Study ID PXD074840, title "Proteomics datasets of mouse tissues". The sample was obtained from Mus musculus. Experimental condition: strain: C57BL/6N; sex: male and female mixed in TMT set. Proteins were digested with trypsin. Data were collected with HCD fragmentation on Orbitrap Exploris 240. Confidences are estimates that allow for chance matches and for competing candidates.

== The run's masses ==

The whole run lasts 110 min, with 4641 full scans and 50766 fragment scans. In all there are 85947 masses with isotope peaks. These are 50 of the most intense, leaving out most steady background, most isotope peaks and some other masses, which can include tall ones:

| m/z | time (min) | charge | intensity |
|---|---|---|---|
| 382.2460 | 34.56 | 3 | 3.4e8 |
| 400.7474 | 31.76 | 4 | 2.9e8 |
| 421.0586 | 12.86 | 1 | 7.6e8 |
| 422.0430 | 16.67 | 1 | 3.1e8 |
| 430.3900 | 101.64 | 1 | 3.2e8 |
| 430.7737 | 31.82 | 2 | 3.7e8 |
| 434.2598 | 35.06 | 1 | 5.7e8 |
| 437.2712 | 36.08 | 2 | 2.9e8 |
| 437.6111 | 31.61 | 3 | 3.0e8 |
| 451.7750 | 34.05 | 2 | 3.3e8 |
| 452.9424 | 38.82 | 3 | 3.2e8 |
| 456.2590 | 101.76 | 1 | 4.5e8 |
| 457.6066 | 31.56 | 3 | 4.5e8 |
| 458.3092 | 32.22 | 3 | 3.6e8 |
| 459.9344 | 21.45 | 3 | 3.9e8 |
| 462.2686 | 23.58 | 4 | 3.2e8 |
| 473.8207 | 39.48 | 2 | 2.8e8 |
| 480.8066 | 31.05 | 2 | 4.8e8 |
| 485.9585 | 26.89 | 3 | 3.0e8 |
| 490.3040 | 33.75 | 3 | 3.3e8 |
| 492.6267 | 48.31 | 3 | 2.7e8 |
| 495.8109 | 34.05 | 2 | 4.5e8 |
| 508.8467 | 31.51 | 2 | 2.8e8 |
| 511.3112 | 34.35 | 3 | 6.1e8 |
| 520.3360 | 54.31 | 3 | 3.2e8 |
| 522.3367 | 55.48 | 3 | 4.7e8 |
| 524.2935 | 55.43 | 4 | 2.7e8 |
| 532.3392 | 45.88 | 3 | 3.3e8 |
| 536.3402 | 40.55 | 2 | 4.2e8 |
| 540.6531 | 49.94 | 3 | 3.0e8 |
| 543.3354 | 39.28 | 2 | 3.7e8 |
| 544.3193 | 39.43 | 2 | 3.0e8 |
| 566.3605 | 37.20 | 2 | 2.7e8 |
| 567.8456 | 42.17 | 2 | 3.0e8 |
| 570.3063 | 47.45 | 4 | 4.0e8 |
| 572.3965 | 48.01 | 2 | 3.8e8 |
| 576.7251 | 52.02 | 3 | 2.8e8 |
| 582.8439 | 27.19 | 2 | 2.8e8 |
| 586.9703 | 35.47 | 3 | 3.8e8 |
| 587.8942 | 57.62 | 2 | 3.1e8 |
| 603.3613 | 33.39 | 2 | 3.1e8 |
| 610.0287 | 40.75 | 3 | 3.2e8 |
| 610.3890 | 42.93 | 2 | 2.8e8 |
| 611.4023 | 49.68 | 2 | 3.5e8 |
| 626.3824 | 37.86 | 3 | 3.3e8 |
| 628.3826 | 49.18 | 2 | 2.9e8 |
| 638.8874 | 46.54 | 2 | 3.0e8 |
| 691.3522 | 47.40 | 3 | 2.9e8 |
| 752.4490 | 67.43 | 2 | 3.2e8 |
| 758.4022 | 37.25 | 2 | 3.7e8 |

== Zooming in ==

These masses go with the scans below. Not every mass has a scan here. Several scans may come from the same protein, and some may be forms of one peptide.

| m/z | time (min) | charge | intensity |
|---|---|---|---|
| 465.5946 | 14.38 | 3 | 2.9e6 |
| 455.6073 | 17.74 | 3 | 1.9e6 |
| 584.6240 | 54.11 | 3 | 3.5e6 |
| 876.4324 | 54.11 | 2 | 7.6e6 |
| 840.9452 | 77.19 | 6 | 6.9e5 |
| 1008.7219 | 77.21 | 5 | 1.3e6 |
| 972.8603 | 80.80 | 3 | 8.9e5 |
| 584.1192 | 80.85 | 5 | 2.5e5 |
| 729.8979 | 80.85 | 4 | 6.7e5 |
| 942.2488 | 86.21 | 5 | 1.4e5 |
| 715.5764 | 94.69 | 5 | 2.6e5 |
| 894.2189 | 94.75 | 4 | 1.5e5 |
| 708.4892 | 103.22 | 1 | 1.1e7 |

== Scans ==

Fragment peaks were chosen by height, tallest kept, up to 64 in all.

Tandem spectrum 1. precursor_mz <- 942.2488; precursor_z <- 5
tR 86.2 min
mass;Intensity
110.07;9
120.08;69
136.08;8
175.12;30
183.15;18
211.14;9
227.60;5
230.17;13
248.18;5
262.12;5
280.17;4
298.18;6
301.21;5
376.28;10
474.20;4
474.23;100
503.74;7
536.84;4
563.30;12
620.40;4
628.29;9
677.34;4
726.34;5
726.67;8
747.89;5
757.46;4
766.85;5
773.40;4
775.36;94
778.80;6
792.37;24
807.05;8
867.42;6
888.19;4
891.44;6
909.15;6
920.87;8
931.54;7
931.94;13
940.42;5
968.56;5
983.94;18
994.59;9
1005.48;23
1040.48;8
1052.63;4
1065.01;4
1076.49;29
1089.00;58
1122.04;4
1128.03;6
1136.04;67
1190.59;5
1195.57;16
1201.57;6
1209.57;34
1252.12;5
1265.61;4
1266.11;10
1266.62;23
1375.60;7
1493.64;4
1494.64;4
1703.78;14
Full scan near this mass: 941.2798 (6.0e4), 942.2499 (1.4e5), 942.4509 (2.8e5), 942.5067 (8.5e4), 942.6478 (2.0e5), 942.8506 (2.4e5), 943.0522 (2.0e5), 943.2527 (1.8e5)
Interpreted peaks:
ion	m/z
immonium H	110.07
immonium F	120.08
y1	175.12
int. LP-28	183.15
int. LP	211.14
cleaved tag	230.17
int. FN	262.12
int. PLS-18	280.17
int. PLS	298.18
b1	301.21
y4	474.23
b3	563.30
int. PLSSQD	628.29
b4	677.34
y19^3+	726.34
y19^3+ isotope	726.67
y13-17^2+	766.85
y13^2+	775.36
b5	792.37
b13^2+	867.42
b6	891.44
b14^2+	931.94
y16^2+	940.42
y17^2+	983.94
b15^2+	1005.48
y18^2+	1040.48
y19^2+	1089.00
b17^2+	1136.04
b9	1190.59
b18^2+	1209.57
b19^2+	1266.11
b19^2+ isotope	1266.62
Call: [+229.1629]-AFDNDVDALC[+57.0215]NLREFFNFLPLSSQDPAPIREC[+57.0215]HDPSDR (prob. 90%)
From: Propionyl-CoA carboxylase beta chain, mitochondrial (Pccb, Q99MN9)

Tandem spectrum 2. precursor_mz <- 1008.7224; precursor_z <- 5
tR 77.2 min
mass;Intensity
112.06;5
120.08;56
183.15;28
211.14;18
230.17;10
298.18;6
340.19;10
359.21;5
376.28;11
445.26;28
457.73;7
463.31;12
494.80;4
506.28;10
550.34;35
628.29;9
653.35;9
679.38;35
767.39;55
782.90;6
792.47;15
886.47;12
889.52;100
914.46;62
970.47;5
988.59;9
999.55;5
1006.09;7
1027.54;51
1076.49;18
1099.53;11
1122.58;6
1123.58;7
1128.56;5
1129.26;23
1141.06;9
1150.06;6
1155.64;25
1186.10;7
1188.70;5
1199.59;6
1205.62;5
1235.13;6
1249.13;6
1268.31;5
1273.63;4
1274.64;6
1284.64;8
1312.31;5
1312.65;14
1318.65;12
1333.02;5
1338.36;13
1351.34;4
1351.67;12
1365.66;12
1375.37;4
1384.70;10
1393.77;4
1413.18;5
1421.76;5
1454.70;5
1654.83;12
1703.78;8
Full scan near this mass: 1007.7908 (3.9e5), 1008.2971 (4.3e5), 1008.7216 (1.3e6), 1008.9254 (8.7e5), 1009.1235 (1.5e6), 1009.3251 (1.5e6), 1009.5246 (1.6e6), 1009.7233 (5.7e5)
Interpreted peaks:
ion	m/z
immonium F	120.08
int. LP-28	183.15
int. LP	211.14
cleaved tag	230.17
int. PLS	298.18
int. PEL	340.19
b1	359.21
y1	376.28
y6^2+	445.26
y2	463.31
y7^2+	494.80
b2	506.28
y3	550.34
int. PLSSQD	628.29
b3	653.35
y4	679.38
b4	767.39
y5	792.47
a5	886.47
y6	889.52
b5	914.46
y7	988.59
a6	999.55
y16^2+	1006.09
b6	1027.54
y28^3+	1129.26
y19^2+	1155.64
y9	1188.70
y32^3+	1268.31
b31^3+	1284.64
y34^3+	1338.36
b33^3+	1351.34
b33^3+ isotope	1351.67
b21^2+	1365.66
b12	1654.83
Call: [+229.1629]-EFFNFLPLSSQDPAPIREC[+57.0215]HDPSDRLVPELDTVVPLESSK[+229.1629] (prob. 90%)
From: Propionyl-CoA carboxylase beta chain, mitochondrial (Pccb, Q99MN9)

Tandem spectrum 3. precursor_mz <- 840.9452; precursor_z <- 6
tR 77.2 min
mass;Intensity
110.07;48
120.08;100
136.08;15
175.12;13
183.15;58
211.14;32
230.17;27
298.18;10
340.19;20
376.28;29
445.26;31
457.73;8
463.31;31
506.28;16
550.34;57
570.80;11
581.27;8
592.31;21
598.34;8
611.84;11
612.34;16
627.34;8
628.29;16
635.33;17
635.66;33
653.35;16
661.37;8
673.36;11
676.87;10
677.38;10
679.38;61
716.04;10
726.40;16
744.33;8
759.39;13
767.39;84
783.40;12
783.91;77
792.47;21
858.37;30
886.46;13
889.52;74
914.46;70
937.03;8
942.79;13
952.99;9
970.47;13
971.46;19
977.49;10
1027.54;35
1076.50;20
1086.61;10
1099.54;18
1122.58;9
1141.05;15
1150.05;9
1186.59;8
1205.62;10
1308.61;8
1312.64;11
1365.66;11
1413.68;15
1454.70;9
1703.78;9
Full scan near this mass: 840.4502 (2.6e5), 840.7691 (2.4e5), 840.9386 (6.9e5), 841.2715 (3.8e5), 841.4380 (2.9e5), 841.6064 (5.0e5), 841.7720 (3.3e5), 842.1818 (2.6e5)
Interpreted peaks:
ion	m/z
immonium H	110.07
immonium F	120.08
int. LP-28	183.15
int. LP	211.14
cleaved tag	230.17
int. PLS	298.18
int. PEL	340.19
y1	376.28
y6^2+	445.26
y2	463.31
b2	506.28
y3	550.34
int. PLSSQD	628.29
b3	653.35
y4-18	661.37
y4	679.38
b4	767.39
y5	792.47
a5	886.46
y6	889.52
b5	914.46
b6	1027.54
b21^2+	1365.66
Call: [+229.1629]-EFFNFLPLSSQDPAPIREC[+57.0215]HDPSDRLVPELDTVVPLESSK[+229.1629] selected as M+1 (prob. 90%)
From: Propionyl-CoA carboxylase beta chain, mitochondrial (Pccb, Q99MN9)

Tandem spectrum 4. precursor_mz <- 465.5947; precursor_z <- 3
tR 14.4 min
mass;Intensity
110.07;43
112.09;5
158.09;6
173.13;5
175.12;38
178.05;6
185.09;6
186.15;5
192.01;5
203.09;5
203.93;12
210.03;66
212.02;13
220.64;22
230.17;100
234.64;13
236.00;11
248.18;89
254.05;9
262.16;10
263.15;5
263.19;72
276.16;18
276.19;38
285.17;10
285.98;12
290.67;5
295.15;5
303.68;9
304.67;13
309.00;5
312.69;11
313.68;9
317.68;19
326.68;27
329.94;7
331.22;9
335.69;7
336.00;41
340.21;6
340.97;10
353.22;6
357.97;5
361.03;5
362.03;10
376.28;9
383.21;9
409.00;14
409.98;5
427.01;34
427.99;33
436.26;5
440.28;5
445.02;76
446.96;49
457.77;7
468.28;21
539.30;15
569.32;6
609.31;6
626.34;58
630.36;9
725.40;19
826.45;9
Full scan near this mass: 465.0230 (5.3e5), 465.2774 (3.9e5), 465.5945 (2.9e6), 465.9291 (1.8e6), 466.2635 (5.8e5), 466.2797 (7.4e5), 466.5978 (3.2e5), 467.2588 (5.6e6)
Interpreted peaks:
ion	m/z
immonium H	110.07
immonium R-17	112.09
y1-17	158.09
y1	175.12
cleaved tag	230.17
b2^2+	234.64
b3-18^2+	276.16
b3^2+	285.17
y2-17	295.15
y6^2+	313.68
b4-18^2+	326.68
b1	331.22
b4^2+	335.69
y3	383.21
a2	440.28
b2	468.28
y5	539.30
b3	569.32
y6-17	609.31
y6	626.34
y7	725.40
y8	826.45
Call: [+229.1629]-THTTVSGVAHR (prob. 99%)
From: Propionyl-CoA carboxylase beta chain, mitochondrial (Pccb, Q99MN9)

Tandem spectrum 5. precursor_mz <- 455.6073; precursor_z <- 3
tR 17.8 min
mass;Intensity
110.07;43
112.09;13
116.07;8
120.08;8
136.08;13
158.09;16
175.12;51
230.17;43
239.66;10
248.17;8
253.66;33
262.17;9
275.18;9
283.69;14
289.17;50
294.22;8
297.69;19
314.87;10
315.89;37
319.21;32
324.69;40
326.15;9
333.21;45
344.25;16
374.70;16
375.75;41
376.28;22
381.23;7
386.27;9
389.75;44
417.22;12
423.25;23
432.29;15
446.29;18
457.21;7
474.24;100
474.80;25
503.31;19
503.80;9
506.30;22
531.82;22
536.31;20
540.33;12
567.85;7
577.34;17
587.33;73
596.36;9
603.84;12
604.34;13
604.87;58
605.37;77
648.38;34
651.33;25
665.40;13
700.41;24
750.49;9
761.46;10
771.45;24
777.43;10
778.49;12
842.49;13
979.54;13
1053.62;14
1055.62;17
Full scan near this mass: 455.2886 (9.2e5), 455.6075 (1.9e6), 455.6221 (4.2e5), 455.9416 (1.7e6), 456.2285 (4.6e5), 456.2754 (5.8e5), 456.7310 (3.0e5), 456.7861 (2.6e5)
Interpreted peaks:
ion	m/z
immonium H	110.07
immonium R-17	112.09
y1-17	158.09
y1	175.12
cleaved tag	230.17
b2-17^2+	253.66
b2^2+	262.17
b3-17^2+	289.17
b3^2+	297.69
b4-17^2+	324.69
b4^2+	333.21
b5-17^2+	381.23
b1	386.27
b5^2+	389.75
y4	417.22
b6^2+	446.29
y5-17	457.21
y5	474.24
b7^2+	474.80
b8^2+	503.31
b2-17	506.30
b9^2+	531.82
b3-17	577.34
y6	587.33
b4-17	648.38
b4	665.40
y7	700.41
a5	750.49
b5-17	761.46
y8	771.45
b5	778.49
y9	842.49
y10	979.54
Call: [+229.1629]-RHAALLGGGQR (prob. 99%)
From: Propionyl-CoA carboxylase beta chain, mitochondrial (Pccb, Q99MN9)

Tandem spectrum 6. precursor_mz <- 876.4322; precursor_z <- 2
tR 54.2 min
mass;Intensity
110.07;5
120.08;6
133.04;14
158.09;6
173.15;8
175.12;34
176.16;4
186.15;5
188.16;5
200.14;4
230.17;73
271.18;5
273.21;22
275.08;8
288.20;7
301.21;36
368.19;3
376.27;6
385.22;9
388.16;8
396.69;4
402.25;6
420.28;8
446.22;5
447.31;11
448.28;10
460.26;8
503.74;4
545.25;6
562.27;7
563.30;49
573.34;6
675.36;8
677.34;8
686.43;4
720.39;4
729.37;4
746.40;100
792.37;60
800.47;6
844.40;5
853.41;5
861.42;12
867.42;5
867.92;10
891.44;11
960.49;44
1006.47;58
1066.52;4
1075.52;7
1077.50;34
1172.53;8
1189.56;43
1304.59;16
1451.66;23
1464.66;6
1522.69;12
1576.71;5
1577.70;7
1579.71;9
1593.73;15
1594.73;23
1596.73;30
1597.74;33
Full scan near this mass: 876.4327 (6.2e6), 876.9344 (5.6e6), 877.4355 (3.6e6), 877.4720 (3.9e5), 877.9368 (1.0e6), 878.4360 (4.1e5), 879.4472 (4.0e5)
Compared with scan 1, the neutral mass is about 2955.36 Da lighter. Recurring here: that scan's b1, b3, b4, b5, b6 and y1.
Interpreted peaks:
ion	m/z
immonium F	120.08
immonium C(cam)	133.04
y1-17	158.09
y1	175.12
cleaved tag	230.17
y2-17	271.18
a1	273.21
int. C[+57.0215]N	275.08
y2	288.20
b1	301.21
y3-17	385.22
int. LC[+57.0215]N	388.16
y3	402.25
a2	420.28
b2	448.28
y4-17	545.25
y4	562.27
b3	563.30
y5	675.36
b4	677.34
y6-17	729.37
y6	746.40
b5	792.37
y7-17	844.40
y7	861.42
parent-18^2+	867.42
parent-17^2+	867.92
b6	891.44
y8	960.49
b7	1006.47
y9	1075.52
b8	1077.50
y10-17	1172.53
y10	1189.56
y11	1304.59
y12	1451.66
b11	1464.66
Call: [+229.1629]-AFDNDVDALC[+57.0215]NLR (prob. 99%)
From: Propionyl-CoA carboxylase beta chain, mitochondrial (Pccb, Q99MN9)

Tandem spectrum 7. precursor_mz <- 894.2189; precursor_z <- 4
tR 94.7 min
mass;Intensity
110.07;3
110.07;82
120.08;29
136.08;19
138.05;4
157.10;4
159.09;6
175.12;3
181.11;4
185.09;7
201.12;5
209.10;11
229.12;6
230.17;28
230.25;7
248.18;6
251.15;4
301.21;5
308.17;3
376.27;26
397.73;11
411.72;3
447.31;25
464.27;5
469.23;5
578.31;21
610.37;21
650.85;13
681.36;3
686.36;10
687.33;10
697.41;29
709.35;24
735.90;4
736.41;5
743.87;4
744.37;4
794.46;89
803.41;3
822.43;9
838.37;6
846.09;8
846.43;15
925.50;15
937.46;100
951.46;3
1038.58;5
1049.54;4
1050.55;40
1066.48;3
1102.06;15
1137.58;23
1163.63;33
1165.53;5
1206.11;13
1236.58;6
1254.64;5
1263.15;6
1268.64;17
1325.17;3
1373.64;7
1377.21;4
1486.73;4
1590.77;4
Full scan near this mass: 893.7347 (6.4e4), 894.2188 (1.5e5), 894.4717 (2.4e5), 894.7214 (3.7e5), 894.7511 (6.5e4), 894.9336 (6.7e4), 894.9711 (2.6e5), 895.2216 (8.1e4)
Interpreted peaks:
ion	m/z
immonium H	110.07
immonium F	120.08
immonium Y	136.08
int. PS-28	157.10
int. HA-28	181.11
int. PS	185.09
int. LD-28	201.12
int. HA	209.10
int. LD	229.12
cleaved tag	230.17
int. IH	251.15
b1	301.21
int. HAV	308.17
y1	376.27
y5^2+	397.73
y2	447.31
b2	464.27
b3	578.31
y3	610.37
b9^2+	650.85
a4	681.36
b10^2+	686.36
y4	697.41
b4	709.35
b11^2+	735.90
b11^2+ isotope	736.41
y5	794.46
b5	822.43
b19^3+	846.09
b19^3+ isotope	846.43
y6	925.50
b6	937.46
y7	1038.58
b7	1050.55
y16^2+	1102.06
y17^2+	1137.58
b8	1163.63
y18^2+	1206.11
b19^2+	1268.64
b20^2+	1325.17
b25-18^2+	1590.77
Call: [+229.1629]-AYNMLDIIHAVIDEREFFEIMPSYAK[+229.1629] (prob. 99%)
From: Propionyl-CoA carboxylase beta chain, mitochondrial (Pccb, Q99MN9)

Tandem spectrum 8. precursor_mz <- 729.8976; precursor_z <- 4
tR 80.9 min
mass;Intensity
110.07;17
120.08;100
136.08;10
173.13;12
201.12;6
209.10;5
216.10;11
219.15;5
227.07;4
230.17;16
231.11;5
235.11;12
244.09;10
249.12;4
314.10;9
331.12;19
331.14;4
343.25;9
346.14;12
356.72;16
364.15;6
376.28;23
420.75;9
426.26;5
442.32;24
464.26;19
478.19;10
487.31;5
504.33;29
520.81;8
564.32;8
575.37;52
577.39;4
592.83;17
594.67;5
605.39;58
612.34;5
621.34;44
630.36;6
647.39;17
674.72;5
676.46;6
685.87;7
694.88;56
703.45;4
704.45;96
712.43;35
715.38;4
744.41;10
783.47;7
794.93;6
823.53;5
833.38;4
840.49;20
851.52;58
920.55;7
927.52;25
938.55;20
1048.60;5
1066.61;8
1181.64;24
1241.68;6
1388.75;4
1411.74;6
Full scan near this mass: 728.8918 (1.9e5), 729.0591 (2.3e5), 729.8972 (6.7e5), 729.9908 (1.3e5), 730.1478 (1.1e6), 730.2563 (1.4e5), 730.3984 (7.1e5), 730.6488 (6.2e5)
Interpreted peaks:
ion	m/z
immonium H	110.07
immonium F	120.08
immonium Y	136.08
int. TV-28	173.13
int. TV	201.12
int. AH	209.10
int. SQ	216.10
cleaved tag	230.17
int. FT-18	231.11
int. FS	235.11
int. QD	244.09
int. FT	249.12
int. SQD	331.12
b1	343.25
int. DFT-18	346.14
y4^2+	356.72
int. DFT	364.15
y1	376.28
y6^2+	420.75
b2	442.32
y7^2+	464.26
int. FSQD	478.19
y2-17	487.31
y2	504.33
y8^2+	520.81
y9^2+	564.32
y3	575.37
a3	577.39
y10^2+	592.83
b3	605.39
y11-18^2+	612.34
y11^2+	621.34
a4	676.46
y12-18^2+	685.87
y12^2+	694.88
b4	704.45
y4	712.43
y13^2+	744.41
y5	783.47
y14^2+	794.93
a5	823.53
y6	840.49
b5	851.52
b6-18	920.55
y7	927.52
b6	938.55
b7-18	1048.60
b7	1066.61
b8	1181.64
y11	1241.68
y12	1388.75
b10-18	1411.74
Call: [+229.1629]-LVYVFSQDFTVFGGSLSGAHAQK[+229.1629] (prob. 99%)
From: Propionyl-CoA carboxylase beta chain, mitochondrial (Pccb, Q99MN9)

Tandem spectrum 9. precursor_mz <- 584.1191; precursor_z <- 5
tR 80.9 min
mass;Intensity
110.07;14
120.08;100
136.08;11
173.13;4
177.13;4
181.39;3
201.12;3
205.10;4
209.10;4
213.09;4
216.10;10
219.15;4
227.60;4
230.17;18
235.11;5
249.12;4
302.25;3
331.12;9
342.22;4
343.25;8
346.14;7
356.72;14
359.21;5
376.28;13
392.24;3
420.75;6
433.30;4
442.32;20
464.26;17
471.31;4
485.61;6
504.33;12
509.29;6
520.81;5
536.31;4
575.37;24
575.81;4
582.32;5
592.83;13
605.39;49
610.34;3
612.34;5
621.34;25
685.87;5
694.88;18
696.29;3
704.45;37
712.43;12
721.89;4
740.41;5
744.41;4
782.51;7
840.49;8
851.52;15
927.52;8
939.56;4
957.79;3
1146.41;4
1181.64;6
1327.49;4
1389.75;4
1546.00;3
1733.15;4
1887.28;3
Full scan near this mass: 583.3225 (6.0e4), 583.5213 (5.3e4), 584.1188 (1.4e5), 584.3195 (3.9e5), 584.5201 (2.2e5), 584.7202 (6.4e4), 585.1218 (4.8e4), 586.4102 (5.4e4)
The same neutral mass as scan 8, at another charge and at about the same time. Shared peaks include scan 8's y6^2+, y7, y7^2+, y8^2+, y10^2+, y11^2+, y12^2+ and y13^2+.
Interpreted peaks:
ion	m/z
immonium H	110.07
immonium F	120.08
immonium Y	136.08
int. TV-28	173.13
int. TV	201.12
int. FG	205.10
int. AH	209.10
int. SQ	216.10
cleaved tag	230.17
int. FS	235.11
int. FT	249.12
int. SQD	331.12
b1	343.25
y4^2+	356.72
y1	376.28
y5^2+	392.24
y6^2+	420.75
b2	442.32
y7^2+	464.26
y2	504.33
y8^2+	520.81
y3	575.37
y10^2+	592.83
b3	605.39
y11-18^2+	612.34
y11^2+	621.34
y12-18^2+	685.87
y12^2+	694.88
b4	704.45
y4	712.43
y13^2+	744.41
y6	840.49
b5	851.52
y7	927.52
b8	1181.64
Call: [+229.1629]-LVYVFSQDFTVFGGSLSGAHAQK[+229.1629] (prob. 99%)
From: Propionyl-CoA carboxylase beta chain, mitochondrial (Pccb, Q99MN9)

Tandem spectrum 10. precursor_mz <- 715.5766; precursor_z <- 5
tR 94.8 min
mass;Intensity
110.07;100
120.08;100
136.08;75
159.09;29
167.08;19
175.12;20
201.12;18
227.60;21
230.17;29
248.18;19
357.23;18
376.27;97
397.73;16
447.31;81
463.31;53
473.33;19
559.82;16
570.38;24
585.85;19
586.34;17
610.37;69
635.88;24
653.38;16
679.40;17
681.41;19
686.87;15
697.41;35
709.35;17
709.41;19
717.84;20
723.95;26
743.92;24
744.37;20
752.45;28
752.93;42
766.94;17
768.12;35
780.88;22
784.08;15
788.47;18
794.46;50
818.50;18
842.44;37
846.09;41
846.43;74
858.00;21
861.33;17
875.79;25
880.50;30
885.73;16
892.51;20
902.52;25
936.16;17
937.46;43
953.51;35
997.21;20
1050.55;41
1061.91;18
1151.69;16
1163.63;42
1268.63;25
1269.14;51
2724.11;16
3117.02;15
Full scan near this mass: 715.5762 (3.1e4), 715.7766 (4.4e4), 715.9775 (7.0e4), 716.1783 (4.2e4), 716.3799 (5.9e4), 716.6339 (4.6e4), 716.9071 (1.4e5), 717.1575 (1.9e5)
Same neutral mass as scan 7, in a different charge state and at about the same time. Shared peaks include that scan's b19^2+, b19^3+, y1, y2, y3, y4, y5 and y5^2+.
Interpreted peaks:
ion	m/z
immonium H	110.07
immonium F	120.08
immonium Y	136.08
cleaved tag	230.17
y1	376.27
y5^2+	397.73
y2	447.31
y3	610.37
y4-18	679.40
y4	697.41
b4	709.35
y5	794.46
b19^3+	846.09
b19^3+ isotope	846.43
b6	937.46
b7	1050.55
b8	1163.63
b19^2+	1268.63
b19^2+ isotope	1269.14
Call: [+229.1629]-AYNMLDIIHAVIDEREFFEIMPSYAK[+229.1629] (prob. 90%)
From: Propionyl-CoA carboxylase beta chain, mitochondrial (Pccb, Q99MN9)

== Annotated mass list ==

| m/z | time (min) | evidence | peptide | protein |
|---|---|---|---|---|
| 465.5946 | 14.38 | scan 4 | [+229.1629]-THTTVSGVAHR | Pccb |
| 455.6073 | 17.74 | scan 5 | [+229.1629]-RHAALLGGGQR | Pccb |
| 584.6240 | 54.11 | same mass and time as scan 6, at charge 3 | [+229.1629]-AFDNDVDALC[+57.0215]NLR | Pccb |
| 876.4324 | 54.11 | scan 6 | [+229.1629]-AFDNDVDALC[+57.0215]NLR | Pccb |
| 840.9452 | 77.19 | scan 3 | [+229.1629]-EFFNFLPLSSQDPAPIREC[+57.0215]HDPSDRLVPELDTVVPLESSK[+229.1629] selected as M+1 | Pccb |
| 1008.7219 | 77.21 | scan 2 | [+229.1629]-EFFNFLPLSSQDPAPIREC[+57.0215]HDPSDRLVPELDTVVPLESSK[+229.1629] | Pccb |
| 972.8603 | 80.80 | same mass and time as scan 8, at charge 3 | [+229.1629]-LVYVFSQDFTVFGGSLSGAHAQK[+229.1629] | Pccb |
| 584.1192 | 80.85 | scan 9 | [+229.1629]-LVYVFSQDFTVFGGSLSGAHAQK[+229.1629] | Pccb |
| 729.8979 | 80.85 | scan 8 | [+229.1629]-LVYVFSQDFTVFGGSLSGAHAQK[+229.1629] | Pccb |
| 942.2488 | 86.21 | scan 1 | [+229.1629]-AFDNDVDALC[+57.0215]NLREFFNFLPLSSQDPAPIREC[+57.0215]HDPSDR | Pccb |
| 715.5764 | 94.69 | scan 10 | [+229.1629]-AYNMLDIIHAVIDEREFFEIMPSYAK[+229.1629] | Pccb |
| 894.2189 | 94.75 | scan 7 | [+229.1629]-AYNMLDIIHAVIDEREFFEIMPSYAK[+229.1629] | Pccb |
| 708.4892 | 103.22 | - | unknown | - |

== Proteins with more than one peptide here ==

- Scans 1, 2, 3, 4, 5, 6, 7, 8, 9 and 10: 7 peptides of Propionyl-CoA carboxylase beta chain, mitochondrial (Pccb, Q99MN9). These scans cover residues 45-55, 120-142 and 251-340 of its 541 residues.